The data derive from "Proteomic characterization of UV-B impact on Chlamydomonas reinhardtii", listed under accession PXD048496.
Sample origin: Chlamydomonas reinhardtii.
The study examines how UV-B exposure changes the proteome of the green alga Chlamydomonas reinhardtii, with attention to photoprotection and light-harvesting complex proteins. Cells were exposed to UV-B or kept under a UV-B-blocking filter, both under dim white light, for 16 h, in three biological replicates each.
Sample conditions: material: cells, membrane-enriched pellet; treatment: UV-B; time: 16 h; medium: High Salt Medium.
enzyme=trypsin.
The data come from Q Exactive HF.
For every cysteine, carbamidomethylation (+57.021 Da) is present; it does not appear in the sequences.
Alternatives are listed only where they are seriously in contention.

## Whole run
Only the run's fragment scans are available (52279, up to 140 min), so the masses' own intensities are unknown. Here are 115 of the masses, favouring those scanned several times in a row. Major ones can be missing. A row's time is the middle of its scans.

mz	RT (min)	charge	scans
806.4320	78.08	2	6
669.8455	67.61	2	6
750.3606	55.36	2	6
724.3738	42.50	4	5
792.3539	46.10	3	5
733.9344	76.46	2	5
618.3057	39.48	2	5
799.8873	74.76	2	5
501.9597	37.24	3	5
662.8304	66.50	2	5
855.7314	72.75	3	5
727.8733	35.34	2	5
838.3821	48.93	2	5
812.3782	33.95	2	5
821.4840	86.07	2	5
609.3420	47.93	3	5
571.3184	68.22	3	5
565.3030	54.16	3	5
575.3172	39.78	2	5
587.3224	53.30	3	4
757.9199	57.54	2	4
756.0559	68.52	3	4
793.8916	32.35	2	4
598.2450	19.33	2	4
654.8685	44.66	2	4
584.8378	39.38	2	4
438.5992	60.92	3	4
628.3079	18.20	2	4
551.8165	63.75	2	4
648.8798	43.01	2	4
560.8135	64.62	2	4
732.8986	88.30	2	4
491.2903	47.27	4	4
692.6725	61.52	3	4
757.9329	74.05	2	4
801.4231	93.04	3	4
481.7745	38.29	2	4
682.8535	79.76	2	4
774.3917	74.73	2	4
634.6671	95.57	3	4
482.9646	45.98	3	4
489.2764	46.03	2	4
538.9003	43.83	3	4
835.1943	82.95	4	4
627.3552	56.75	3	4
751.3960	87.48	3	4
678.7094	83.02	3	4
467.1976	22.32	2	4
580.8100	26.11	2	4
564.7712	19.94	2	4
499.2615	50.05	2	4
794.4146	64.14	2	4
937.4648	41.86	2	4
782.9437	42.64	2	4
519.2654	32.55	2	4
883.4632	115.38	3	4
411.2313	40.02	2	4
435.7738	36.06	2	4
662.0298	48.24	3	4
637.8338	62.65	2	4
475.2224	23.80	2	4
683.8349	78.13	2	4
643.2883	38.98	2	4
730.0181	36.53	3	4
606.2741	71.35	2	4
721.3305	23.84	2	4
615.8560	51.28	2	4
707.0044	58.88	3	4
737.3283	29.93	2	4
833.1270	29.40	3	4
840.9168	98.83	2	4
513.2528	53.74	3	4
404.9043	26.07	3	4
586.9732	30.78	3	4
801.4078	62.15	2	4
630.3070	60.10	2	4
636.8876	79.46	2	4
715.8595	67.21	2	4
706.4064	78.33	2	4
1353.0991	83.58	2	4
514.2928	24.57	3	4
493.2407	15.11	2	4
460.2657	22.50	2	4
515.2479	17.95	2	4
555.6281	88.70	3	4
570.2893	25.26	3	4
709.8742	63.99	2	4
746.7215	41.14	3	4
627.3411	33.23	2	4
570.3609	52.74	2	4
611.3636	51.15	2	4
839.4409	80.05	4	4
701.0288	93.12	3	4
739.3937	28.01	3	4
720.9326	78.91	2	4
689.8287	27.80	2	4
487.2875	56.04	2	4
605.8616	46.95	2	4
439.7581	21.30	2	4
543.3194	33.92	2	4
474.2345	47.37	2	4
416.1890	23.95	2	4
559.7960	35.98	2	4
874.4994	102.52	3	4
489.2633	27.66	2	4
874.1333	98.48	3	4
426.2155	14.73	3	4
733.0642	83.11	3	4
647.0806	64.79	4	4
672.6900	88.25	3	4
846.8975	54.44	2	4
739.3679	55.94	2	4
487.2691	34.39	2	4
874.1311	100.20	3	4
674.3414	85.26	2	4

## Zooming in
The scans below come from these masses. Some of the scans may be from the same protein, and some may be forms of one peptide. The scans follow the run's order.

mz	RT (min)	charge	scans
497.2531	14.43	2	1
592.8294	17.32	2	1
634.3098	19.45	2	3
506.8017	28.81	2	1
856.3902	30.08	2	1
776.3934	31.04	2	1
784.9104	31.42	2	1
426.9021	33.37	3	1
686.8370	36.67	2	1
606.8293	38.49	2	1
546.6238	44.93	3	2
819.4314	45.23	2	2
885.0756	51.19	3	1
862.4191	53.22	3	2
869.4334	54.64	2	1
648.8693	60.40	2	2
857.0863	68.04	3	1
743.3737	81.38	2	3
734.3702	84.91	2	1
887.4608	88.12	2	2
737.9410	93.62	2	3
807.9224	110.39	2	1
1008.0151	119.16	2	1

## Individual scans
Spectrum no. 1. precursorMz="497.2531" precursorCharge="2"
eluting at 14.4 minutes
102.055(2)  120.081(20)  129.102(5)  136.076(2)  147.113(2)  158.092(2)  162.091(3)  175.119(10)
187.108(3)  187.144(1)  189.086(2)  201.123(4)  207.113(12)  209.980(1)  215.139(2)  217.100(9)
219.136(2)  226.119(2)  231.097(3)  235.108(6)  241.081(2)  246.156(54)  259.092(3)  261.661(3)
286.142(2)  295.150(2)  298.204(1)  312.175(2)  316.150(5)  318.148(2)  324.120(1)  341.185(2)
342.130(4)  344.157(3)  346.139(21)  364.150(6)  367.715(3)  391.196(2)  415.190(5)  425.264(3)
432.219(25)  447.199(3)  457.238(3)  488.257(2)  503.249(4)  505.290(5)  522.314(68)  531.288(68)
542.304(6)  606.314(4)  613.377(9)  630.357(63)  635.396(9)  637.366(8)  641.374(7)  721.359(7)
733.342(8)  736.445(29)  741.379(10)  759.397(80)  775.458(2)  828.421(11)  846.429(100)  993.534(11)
Best hit: FSEVVADAR
Estimated confidence: secure
Runners-up: none in contention
Source protein: ACT domain-containing protein (CHLRE_18g749447v5, A0A2K3CNJ5)
Identified fragments:
- Imm-E, 102.055
- Imm-F, 120.081
- y1-NH3, 158.092
- y1, 175.119
- a2, 207.113
- b2-H2O, 217.100
- b2, 235.108
- y2, 246.156
- int. SEV, 316.150
- y3-NH3, 344.157
- b3-H2O, 346.139
- b3, 364.150
- y4-NH3, 415.190
- y4, 432.219
- y5, 531.288
- y6, 630.357
- y7, 759.397
- y8-H2O, 828.421
- y8, 846.429

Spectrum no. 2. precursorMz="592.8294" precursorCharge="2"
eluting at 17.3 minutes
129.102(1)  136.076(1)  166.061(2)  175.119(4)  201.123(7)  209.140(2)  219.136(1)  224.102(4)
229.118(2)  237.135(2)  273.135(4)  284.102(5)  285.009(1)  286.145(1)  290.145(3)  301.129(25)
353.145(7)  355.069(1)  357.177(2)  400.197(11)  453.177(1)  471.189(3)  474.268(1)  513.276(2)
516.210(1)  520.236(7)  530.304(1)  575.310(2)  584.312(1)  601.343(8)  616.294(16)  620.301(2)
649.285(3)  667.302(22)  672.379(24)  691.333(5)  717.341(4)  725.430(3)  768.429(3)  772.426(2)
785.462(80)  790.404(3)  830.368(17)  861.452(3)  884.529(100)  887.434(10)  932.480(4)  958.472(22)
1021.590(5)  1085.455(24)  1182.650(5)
Best hit: YHVLAANLGAR
Estimated confidence: secure
Runners-up: none in contention
Source protein: FAS1 domain-containing protein (CHLRE_09g394200v5, A0A2K3DDA0)
Identified fragments:
- Imm-Y, 136.076
- y1, 175.119
- int. HV-CO, 209.140
- int. HV, 237.135
- a2, 273.135
- b2, 301.129
- b3, 400.197
- b4, 513.276
- y5, 530.304
- y6, 601.343
- y7, 672.379
- y8-NH3, 768.429
- y8, 785.462
- y9, 884.529
- y10, 1021.590

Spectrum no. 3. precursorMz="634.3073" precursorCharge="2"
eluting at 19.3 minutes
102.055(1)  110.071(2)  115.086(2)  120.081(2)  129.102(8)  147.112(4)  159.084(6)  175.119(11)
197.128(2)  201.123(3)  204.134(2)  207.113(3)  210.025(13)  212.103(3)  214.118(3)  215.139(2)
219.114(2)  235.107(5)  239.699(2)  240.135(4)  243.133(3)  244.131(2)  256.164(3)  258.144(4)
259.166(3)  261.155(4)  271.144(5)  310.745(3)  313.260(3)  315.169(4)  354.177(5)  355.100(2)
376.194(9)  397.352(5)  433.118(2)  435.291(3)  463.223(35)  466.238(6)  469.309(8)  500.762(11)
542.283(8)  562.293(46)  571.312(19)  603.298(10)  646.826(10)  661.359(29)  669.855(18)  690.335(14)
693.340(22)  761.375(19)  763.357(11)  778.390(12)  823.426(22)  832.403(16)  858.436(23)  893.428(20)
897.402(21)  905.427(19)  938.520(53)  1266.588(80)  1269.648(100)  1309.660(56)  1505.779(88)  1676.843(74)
Best hit: no reliable match

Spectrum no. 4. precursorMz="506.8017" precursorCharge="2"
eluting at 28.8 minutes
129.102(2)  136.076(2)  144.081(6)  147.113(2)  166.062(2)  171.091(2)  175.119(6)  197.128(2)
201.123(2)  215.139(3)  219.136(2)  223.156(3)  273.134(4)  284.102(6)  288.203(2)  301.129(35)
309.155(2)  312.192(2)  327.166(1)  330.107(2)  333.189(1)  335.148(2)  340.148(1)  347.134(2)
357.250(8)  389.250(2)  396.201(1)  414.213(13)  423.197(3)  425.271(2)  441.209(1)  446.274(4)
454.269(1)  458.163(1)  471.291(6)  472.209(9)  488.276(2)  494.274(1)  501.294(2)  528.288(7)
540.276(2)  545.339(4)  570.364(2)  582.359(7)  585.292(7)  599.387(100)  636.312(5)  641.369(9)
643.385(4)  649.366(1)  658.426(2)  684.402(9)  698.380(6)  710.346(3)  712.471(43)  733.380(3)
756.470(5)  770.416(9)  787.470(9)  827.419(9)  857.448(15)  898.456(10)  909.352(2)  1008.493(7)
Best hit: YHIPITIR
Estimated confidence: secure
Runners-up: none in contention
Source protein: ACT domain-containing protein (CHLRE_18g749447v5, A0A2K3CNJ5)
Identified fragments:
- Imm-Y, 136.076
- y1, 175.119
- int. IT-H2O, 197.128
- int. IT, 215.139
- a2, 273.134
- y2, 288.203
- b2, 301.129
- int. PIT, 312.192
- y3, 389.250
- b3-H2O, 396.201
- b3, 414.213
- y7^2, 425.271
- y5-NH3, 582.359
- y5, 599.387
- y6, 712.471

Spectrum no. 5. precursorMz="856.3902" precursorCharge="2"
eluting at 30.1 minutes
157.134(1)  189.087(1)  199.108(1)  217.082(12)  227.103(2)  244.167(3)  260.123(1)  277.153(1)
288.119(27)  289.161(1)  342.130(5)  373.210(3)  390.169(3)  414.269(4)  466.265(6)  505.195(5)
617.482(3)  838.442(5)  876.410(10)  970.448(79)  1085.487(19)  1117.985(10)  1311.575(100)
Best hit: SEAIPEDPYEDGVYK
Estimated confidence: probable
Runners-up: none in contention
Source protein: Protein disulfide-isomerase (PDI, O48949)
Identified fragments:
- a2, 189.087
- int. PE-CO, 199.108
- b2, 217.082
- int. PE, 227.103
- a3, 260.123
- b3, 288.119
- int. PED, 342.130
- int. PYE, 390.169
- y4, 466.265
- int. EDPY, 505.195
- y8, 970.448
- y9, 1085.487
- y11, 1311.575

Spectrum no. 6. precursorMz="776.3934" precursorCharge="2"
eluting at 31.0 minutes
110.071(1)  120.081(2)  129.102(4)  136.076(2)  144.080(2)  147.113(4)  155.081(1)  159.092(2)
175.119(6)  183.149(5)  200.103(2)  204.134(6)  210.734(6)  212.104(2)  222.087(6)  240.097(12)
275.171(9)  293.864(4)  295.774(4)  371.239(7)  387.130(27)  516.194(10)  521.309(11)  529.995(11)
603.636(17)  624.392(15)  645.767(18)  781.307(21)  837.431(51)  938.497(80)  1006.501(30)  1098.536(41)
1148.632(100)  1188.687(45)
Best hit: QQM(ox)PITSQTFVAGK
Estimated confidence: secure
Runners-up: none in contention
Source protein: FAS1 domain-containing protein (CHLRE_09g394200v5, A0A2K3DDA0)
Identified fragments:
- Imm-F, 120.081
- y1-H2O, 129.102
- y1, 147.113
- y2, 204.134
- b2-NH3, 240.097
- y3, 275.171
- b3-NH3, 387.130
- y5, 521.309
- y9, 938.497
- y11, 1148.632

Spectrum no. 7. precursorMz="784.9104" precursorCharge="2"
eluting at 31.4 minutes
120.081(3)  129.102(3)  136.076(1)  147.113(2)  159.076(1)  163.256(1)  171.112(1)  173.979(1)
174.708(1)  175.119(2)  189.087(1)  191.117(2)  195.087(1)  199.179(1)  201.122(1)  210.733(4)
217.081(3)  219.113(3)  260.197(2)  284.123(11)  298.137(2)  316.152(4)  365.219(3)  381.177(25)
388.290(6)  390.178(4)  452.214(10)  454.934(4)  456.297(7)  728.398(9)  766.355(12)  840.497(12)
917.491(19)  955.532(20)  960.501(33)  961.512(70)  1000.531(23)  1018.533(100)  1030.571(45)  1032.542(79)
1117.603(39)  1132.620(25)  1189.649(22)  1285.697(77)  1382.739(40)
Best hit: (fo)-TGPPAVTVEDADKLK
Estimated confidence: probable
Runners-up: none in contention
Source protein: Protein disulfide-isomerase (PDI, O48949)
Identified fragments:
- y1-H2O, 129.102
- y1, 147.113
- a2, 159.076
- int. AV, 171.112
- int. VT, 201.122
- y2, 260.197
- b3, 284.123
- int. PPAV, 365.219
- b4, 381.177
- y3, 388.290
- b5, 452.214
- y8, 917.491
- y9-H2O, 1000.531
- y9, 1018.533
- y10, 1117.603
- y12, 1285.697
- y13, 1382.739

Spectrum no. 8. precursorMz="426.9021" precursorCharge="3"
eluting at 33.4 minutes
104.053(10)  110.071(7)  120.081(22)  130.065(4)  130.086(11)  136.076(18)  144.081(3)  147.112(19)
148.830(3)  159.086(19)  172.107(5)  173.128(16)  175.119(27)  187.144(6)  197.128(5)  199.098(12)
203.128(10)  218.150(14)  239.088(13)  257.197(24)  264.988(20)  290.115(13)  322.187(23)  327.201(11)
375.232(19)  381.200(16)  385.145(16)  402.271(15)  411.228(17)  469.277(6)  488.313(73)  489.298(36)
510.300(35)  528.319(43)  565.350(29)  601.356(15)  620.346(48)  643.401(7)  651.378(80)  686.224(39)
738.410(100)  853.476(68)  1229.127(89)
Best hit: KGVAATMMSALAK
Estimated confidence: secure
Runners-up: none in contention
Source protein: ACT domain-containing protein (CHLRE_18g749447v5, A0A2K3CNJ5)
Identified fragments:
- Imm-M, 104.053
- y1-NH3, 130.086
- y1, 147.112
- y2, 218.150
- a3, 257.197
- int. MSA, 290.115
- y4, 402.271
- y5, 489.298
- b6-H2O, 510.300
- b6, 528.319
- y6, 620.346

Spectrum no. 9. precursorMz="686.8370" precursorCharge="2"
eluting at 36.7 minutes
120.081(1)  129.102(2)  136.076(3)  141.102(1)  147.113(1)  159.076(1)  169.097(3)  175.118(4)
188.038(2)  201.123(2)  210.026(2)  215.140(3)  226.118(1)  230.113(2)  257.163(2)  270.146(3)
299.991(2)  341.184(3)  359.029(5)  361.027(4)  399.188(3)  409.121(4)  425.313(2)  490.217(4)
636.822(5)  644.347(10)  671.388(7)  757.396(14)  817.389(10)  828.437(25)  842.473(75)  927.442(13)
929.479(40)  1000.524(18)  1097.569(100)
Best hit: GM(ox)APATAAPFN(-nh3)GLR
Estimated confidence: outside chance
Runners-up: none in contention
Source protein: Uncharacterized protein (CHLRE_02g079800v5, A0A2K3E0I6), if the peptide is right
Identified fragments:
- Imm-F, 120.081
- int. AP-CO, 141.102
- int. AP, 169.097
- y1, 175.118
- int. PAT, 270.146
- int. APAT, 341.184
- y7, 757.396
- y8, 828.437
- y9, 929.479
- y10, 1000.524
- y11, 1097.569

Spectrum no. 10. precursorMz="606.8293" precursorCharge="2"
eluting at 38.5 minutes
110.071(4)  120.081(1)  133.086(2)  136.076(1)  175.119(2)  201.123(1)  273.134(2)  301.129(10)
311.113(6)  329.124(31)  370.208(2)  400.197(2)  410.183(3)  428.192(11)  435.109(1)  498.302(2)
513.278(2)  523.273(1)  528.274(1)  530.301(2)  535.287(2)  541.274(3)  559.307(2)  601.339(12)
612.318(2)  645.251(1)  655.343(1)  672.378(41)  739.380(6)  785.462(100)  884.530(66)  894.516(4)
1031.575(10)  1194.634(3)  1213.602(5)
Compared with scan 2, this peptide measures about 28.00 Da heavier. Recurring here: scan 2's y1, y5, y6, y7, y8 and y9. Moved by the same mass: scan 2's b2 to 329.124, b3 to 428.192, b4 to 541.274.
Best hit: (fo)-YHVLAANLGAR
Estimated confidence: favoured
Runners-up: none in contention
Source protein: FAS1 domain-containing protein (CHLRE_09g394200v5, A0A2K3DDA0), if the peptide is right
Identified fragments:
- Imm-H, 110.071
- Imm-Y, 136.076
- y1, 175.119
- a2, 301.129
- b2-H2O, 311.113
- b2, 329.124
- int. LAAN, 370.208
- a3, 400.197
- b3-H2O, 410.183
- b3, 428.192
- y5-NH3, 513.278
- y5, 530.301
- b4, 541.274
- y6, 601.339
- b5, 612.318
- y7, 672.378
- y8, 785.462
- y9, 884.530

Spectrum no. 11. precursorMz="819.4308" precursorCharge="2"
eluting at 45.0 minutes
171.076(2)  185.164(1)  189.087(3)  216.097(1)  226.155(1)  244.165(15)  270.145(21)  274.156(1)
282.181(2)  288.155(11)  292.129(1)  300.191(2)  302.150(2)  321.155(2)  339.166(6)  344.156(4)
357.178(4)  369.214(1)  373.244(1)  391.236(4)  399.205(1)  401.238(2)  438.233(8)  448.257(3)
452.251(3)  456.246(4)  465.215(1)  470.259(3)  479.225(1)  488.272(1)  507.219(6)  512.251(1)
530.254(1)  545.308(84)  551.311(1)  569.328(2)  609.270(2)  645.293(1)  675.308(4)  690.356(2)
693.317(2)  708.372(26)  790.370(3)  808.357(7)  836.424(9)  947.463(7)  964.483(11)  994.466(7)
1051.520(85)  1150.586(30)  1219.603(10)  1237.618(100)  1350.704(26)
Best hit: TSVISVSQQYPGFPK
Estimated confidence: secure
Runners-up: none in contention
Source protein: FAS1 domain-containing protein (CHLRE_09g394200v5, A0A2K3DDA0)
Identified fragments:
- b2-H2O, 171.076
- b2, 189.087
- int. SQ, 216.097
- y2-H2O, 226.155
- y2, 244.165
- b3-H2O, 270.145
- int. SVI-H2O, 282.181
- b3, 288.155
- int. QY, 292.129
- int. SVI, 300.191
- int. PGF, 302.150
- int. SQQ, 344.156
- a4, 373.244
- y3, 391.236
- int. PGFP, 399.205
- b4, 401.238
- y4, 448.257
- int. YPGF, 465.215
- b5-H2O, 470.259
- b5, 488.272
- int. SQQY, 507.219
- y5, 545.308
- b6-H2O, 569.328
- y6, 708.372
- y7, 836.424
- y8-NH3, 947.463
- y8, 964.483
- y9, 1051.520
- y10, 1150.586
- y11-H2O, 1219.603
- y11, 1237.618
- y12, 1350.704

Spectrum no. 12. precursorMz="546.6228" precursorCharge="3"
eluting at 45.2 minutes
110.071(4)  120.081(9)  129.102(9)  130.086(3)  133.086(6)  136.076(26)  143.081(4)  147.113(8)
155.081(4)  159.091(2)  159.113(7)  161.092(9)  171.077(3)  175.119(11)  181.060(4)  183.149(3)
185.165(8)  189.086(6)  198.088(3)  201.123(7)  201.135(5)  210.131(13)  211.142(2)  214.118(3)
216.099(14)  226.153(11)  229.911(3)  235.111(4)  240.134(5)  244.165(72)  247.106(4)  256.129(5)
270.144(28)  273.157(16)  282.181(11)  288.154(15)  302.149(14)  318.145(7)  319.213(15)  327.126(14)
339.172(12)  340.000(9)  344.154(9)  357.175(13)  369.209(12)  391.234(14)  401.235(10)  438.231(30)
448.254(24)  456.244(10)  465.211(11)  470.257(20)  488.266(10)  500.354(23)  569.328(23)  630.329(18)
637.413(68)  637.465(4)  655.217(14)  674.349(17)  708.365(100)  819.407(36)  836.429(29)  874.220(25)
The same neutral mass as scan 11, in a different charge state and at about the same time. The peaks in common include scan 11's b3, b4, b5, y2, y3, y4, y6 and y7.
Best hit: TSVISVSQQYPGFPK
Estimated confidence: secure
Runners-up: none in contention
Source protein: FAS1 domain-containing protein (CHLRE_09g394200v5, A0A2K3DDA0)
Identified fragments:
- Imm-F, 120.081
- y1-H2O, 129.102
- y1-NH3, 130.086
- Imm-Y, 136.076
- y1, 147.113
- int. PG, 155.081
- a2, 161.092
- b2-H2O, 171.077
- b2, 189.086
- int. SQ-H2O, 198.088
- int. IS, 201.123
- int. SQ, 216.099
- y2-H2O, 226.153
- y2, 244.165
- b3-H2O, 270.144
- y5^2, 273.157
- b3, 288.154
- int. PGF, 302.149
- int. YPG, 318.145
- int. SQQ, 344.154
- y3, 391.234
- b4, 401.235
- y4, 448.254
- int. YPGF, 465.211
- b5-H2O, 470.257
- b5, 488.266
- b6-H2O, 569.328
- y6, 708.365
- y7-NH3, 819.407
- y7, 836.429

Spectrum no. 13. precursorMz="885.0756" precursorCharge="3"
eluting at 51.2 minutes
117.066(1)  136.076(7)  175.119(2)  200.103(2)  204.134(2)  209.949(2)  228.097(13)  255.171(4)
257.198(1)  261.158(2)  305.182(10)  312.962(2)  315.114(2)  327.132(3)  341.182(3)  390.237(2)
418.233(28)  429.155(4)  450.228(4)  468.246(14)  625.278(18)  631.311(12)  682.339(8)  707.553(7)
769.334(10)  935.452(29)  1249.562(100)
Best hit: (fo)-AQLPGNCPVGPDGLPGCPYNTQAGGK
Estimated confidence: outside chance
Runners-up: none in contention
Source protein: FAS1 domain-containing protein (CHLRE_09g394200v5, A0A2K3DDA0), if the peptide is right
Identified fragments:
- Imm-Y, 136.076
- a2, 200.103
- y2, 204.134
- b2, 228.097
- y3, 261.158
- int. PGC, 315.114
- int. GPDG, 327.132
- b3, 341.182
- int. PGNC, 429.155
- y12^2, 625.278
- b7, 769.334
- y9, 935.452
- y12, 1249.562

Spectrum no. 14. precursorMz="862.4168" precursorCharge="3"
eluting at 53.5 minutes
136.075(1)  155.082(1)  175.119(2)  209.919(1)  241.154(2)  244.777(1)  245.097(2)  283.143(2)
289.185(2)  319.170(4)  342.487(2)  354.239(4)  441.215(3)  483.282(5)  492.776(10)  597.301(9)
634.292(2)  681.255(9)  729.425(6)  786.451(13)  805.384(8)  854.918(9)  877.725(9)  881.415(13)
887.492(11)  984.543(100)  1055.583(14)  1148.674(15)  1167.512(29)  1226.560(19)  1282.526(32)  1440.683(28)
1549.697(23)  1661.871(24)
Best hit: IAFSGTPM(ox)SYADCIAPTGGANVVAAK
Estimated confidence: uncertain
Runners-up: none in contention
Source protein: FAS1 domain-containing protein (CHLRE_09g394200v5, A0A2K3DDA0), if the peptide is right
Identified fragments:
- Imm-Y, 136.075
- y3, 289.185
- y11^2, 492.776
- int. PM(ox)SYAD, 681.255
- y8, 729.425
- y9, 786.451
- y10, 887.492
- y11, 984.543
- y12, 1055.583

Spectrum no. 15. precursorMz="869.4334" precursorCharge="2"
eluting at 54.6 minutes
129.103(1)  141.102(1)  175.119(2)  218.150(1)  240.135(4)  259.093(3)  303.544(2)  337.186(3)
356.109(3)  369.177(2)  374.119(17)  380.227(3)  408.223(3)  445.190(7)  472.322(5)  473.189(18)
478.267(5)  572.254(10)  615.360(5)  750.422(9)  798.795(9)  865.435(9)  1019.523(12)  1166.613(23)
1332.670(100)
Best hit: (fo)-TEDVVFVQTTSADVAK
Estimated confidence: uncertain
Runners-up: none in contention
Source protein: Protein disulfide-isomerase (PDI, O48949), if the peptide is right
Identified fragments:
- y1-H2O, 129.103
- y2, 218.150
- b2, 259.093
- b3-H2O, 356.109
- b3, 374.119
- a4, 445.190
- b4, 473.189
- b5, 572.254
- y10, 1019.523
- y11, 1166.613

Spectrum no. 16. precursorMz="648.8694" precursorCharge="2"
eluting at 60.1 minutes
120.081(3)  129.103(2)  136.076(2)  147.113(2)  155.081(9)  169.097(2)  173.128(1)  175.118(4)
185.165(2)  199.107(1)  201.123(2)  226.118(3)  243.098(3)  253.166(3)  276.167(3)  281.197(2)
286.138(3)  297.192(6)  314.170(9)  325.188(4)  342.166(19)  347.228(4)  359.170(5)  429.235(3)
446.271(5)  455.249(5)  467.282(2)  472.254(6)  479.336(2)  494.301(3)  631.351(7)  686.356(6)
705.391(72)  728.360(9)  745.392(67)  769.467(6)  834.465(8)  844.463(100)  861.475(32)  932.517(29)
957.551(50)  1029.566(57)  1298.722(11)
Best hit: GPIPAGVPNFLSK
Estimated confidence: secure
Runners-up: none in contention
Source protein: FAS1 domain-containing protein (CHLRE_09g394200v5, A0A2K3DDA0)
Identified fragments:
- Imm-F, 120.081
- y1-H2O, 129.103
- y1, 147.113
- b2, 155.081
- int. PA, 169.097
- int. LS-CO, 173.128
- int. LS, 201.123
- int. PAG, 226.118
- int. PAGV, 325.188
- y3, 347.228
- int. PNF, 359.170
- int. PNFL, 472.254
- y4, 494.301
- y6, 705.391
- y8-NH3, 844.463
- y8, 861.475
- y9, 932.517
- y10, 1029.566

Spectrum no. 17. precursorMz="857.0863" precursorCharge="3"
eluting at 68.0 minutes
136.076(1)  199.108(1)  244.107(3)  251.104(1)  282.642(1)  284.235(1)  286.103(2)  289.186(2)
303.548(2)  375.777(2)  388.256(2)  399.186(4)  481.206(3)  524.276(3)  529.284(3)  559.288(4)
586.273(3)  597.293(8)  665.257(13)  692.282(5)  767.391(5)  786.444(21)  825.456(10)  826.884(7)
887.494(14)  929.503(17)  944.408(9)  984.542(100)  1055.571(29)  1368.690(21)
Best hit: IAFSGTPMSYADCIAPTGGANVVAAK
Estimated confidence: uncertain
Runners-up: none in contention
Source protein: FAS1 domain-containing protein (CHLRE_09g394200v5, A0A2K3DDA0), if the peptide is right
Identified fragments:
- Imm-Y, 136.076
- int. TP, 199.108
- int. SY, 251.104
- y3, 289.186
- y4, 388.256
- b6-H2O, 559.288
- int. PMSYAD, 665.257
- y9, 786.444
- y10, 887.494
- y11, 984.542
- y12, 1055.571

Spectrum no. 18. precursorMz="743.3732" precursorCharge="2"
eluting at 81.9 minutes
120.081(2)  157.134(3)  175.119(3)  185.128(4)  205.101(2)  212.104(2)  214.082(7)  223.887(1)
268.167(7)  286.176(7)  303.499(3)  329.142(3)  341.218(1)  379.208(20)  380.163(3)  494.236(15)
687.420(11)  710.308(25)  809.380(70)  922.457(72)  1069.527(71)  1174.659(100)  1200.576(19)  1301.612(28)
Best hit: ALTMFLVTDDGFR
Estimated confidence: secure
Runners-up: none in contention
Source protein: FAS1 domain-containing protein (CHLRE_09g394200v5, A0A2K3DDA0)
Identified fragments:
- Imm-F, 120.081
- a2, 157.134
- y1, 175.119
- b2, 185.128
- b3-H2O, 268.167
- b3, 286.176
- y3, 379.208
- int. TMF, 380.163
- y4, 494.236
- y6, 710.308
- y7, 809.380
- y8, 922.457
- y9, 1069.527
- y10, 1200.576
- y11, 1301.612

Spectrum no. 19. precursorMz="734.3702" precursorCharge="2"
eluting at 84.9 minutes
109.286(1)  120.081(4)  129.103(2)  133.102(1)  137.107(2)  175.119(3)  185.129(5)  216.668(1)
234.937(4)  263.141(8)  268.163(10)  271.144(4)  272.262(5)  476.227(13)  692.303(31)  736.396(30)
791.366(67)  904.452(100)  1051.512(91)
Relative to scan 18, this peptide measures about 18.01 Da lighter. Shared peaks include that scan's b2 and y1. Moved by the same mass: scan 18's y4 to 476.227, y6 to 692.303, y7 to 791.366, y8 to 904.452, y9 to 1051.512.
Best hit: ALTMFLVTDD(-h2o)GFR
Estimated confidence: probable
Runners-up: none in contention
Source protein: FAS1 domain-containing protein (CHLRE_09g394200v5, A0A2K3DDA0)
Identified fragments:
- Imm-F, 120.081
- y1, 175.119
- b2, 185.129
- b3-H2O, 268.163
- y4, 476.227
- y6, 692.303
- y7, 791.366
- y8, 904.452
- y9, 1051.512

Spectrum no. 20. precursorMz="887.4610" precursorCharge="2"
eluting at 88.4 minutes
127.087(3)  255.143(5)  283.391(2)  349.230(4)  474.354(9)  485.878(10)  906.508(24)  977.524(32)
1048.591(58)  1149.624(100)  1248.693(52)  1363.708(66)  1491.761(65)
Best hit: GPGAGADVTAAGVFSDLLR
Estimated confidence: probable
Runners-up: none in contention
Source protein: ACT domain-containing protein (CHLRE_18g749447v5, A0A2K3CNJ5)
Identified fragments:
- a2, 127.087
- y8, 906.508
- y9, 977.524
- y10, 1048.591
- y11, 1149.624
- y12, 1248.693
- y13, 1363.708
- y15, 1491.761

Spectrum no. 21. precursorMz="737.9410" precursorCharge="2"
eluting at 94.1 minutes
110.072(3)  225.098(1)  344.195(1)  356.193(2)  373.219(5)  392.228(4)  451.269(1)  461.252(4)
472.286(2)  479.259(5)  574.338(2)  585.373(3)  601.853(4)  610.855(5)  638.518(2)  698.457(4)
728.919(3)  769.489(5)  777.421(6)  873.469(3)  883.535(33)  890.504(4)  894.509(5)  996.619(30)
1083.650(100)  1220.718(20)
Best hit: (fo)-ILHSINALLVPTR
Estimated confidence: probable
Runners-up: none in contention
Source protein: FAS1 domain-containing protein (CHLRE_09g394200v5, A0A2K3DDA0)
Identified fragments:
- Imm-H, 110.072
- int. HS, 225.098
- y3-NH3, 356.193
- y3, 373.219
- b3, 392.228
- a4, 451.269
- b4-H2O, 461.252
- y4, 472.286
- b4, 479.259
- b5-H2O, 574.338
- y5, 585.373
- y11-H2O^2, 601.853
- y11^2, 610.855
- y6, 698.457
- y7, 769.489
- b7, 777.421
- b8-NH3, 873.469
- y8, 883.535
- b8, 890.504
- y9, 996.619
- y10, 1083.650
- y11, 1220.718

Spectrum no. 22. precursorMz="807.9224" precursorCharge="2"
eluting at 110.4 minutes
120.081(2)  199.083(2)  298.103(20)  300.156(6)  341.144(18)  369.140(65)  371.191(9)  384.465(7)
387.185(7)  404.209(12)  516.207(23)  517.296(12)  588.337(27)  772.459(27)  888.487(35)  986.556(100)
Best hit: (pyro)-QDAAFLVDLAALQEK
Estimated confidence: secure
Runners-up: none in contention
Source protein: ACT domain-containing protein (CHLRE_18g749447v5, A0A2K3CNJ5)
Identified fragments:
- Imm-F, 120.081
- b3, 298.103
- int. DLA, 300.156
- a4, 341.144
- b4, 369.140
- int. LQE, 371.191
- y3-NH3, 387.185
- y3, 404.209
- b5, 516.207
- y4, 517.296
- y5, 588.337
- y7, 772.459
- y9, 986.556

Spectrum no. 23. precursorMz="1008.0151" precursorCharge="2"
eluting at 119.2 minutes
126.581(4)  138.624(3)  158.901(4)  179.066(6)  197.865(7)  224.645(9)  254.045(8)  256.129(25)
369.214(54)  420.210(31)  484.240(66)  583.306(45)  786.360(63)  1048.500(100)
Best hit: (fo)-NLLDVITVAEADDVVGTDK
Estimated confidence: uncertain
Runners-up: none in contention
Source protein: FAS1 domain-containing protein (CHLRE_09g394200v5, A0A2K3DDA0), if the peptide is right
Identified fragments:
- b2, 256.129
- b3, 369.214
- y4, 420.210
- b4, 484.240
- b5, 583.306

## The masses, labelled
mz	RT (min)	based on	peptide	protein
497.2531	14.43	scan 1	FSEVVADAR	ACT domain-containing protein (A0A2K3CNJ5)
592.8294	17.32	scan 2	YHVLAANLGAR	FAS1 domain-containing protein (A0A2K3DDA0)
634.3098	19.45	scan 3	unassigned	-
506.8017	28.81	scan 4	YHIPITIR	ACT domain-containing protein (A0A2K3CNJ5)
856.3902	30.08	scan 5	SEAIPEDPYEDGVYK	PDI
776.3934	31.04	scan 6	QQM(ox)PITSQTFVAGK	FAS1 domain-containing protein (A0A2K3DDA0)
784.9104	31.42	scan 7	(fo)-TGPPAVTVEDADKLK	PDI
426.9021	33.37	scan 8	KGVAATMMSALAK	ACT domain-containing protein (A0A2K3CNJ5)
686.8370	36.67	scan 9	GM(ox)APATAAPFN(-nh3)GLR (only a guess)	Uncharacterized protein (A0A2K3E0I6), if the peptide is right
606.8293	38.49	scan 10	(fo)-YHVLAANLGAR (uncertain)	FAS1 domain-containing protein (A0A2K3DDA0), if the peptide is right
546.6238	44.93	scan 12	TSVISVSQQYPGFPK	FAS1 domain-containing protein (A0A2K3DDA0)
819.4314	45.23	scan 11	TSVISVSQQYPGFPK	FAS1 domain-containing protein (A0A2K3DDA0)
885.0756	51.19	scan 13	(fo)-AQLPGNCPVGPDGLPGCPYNTQAGGK (only a guess)	FAS1 domain-containing protein (A0A2K3DDA0), if the peptide is right
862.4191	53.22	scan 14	IAFSGTPM(ox)SYADCIAPTGGANVVAAK (uncertain)	FAS1 domain-containing protein (A0A2K3DDA0), if the peptide is right
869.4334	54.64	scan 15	(fo)-TEDVVFVQTTSADVAK (only a guess)	PDI, if the peptide is right
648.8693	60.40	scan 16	GPIPAGVPNFLSK	FAS1 domain-containing protein (A0A2K3DDA0)
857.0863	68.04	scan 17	IAFSGTPMSYADCIAPTGGANVVAAK (uncertain)	FAS1 domain-containing protein (A0A2K3DDA0), if the peptide is right
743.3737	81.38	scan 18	ALTMFLVTDDGFR	FAS1 domain-containing protein (A0A2K3DDA0)
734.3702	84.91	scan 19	ALTMFLVTDD(-h2o)GFR	FAS1 domain-containing protein (A0A2K3DDA0)
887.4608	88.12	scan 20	GPGAGADVTAAGVFSDLLR	ACT domain-containing protein (A0A2K3CNJ5)
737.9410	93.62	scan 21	(fo)-ILHSINALLVPTR	FAS1 domain-containing protein (A0A2K3DDA0)
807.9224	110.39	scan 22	(pyro)-QDAAFLVDLAALQEK	ACT domain-containing protein (A0A2K3CNJ5)
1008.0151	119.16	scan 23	(fo)-NLLDVITVAEADDVVGTDK (only a guess)	FAS1 domain-containing protein (A0A2K3DDA0), if the peptide is right

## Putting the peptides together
- Scans 1, 4, 8, 20 and 22: 5 peptides of ACT domain-containing protein (CHLRE_18g749447v5, A0A2K3CNJ5). These scans cover residues 149-163, 371-378, 510-522, 754-762 and 896-914 of its 923 residues.
- Scans 2, 6, 11, 12, 16, 18, 19 and 21: 6 peptides of FAS1 domain-containing protein (CHLRE_09g394200v5, A0A2K3DDA0). These scans cover residues 63-75, 112-122, 201-213, 1000-1014, 1212-1225 and 1452-1464 of its 1496 residues. Scans 10, 13, 14, 17 and 23 may belong here too.
- Scans 5 and 7: 2 peptides of Protein disulfide-isomerase (PDI, O48949). These scans cover residues 156-170 and 383-397 of its 532 residues. Scan 15 may belong here too.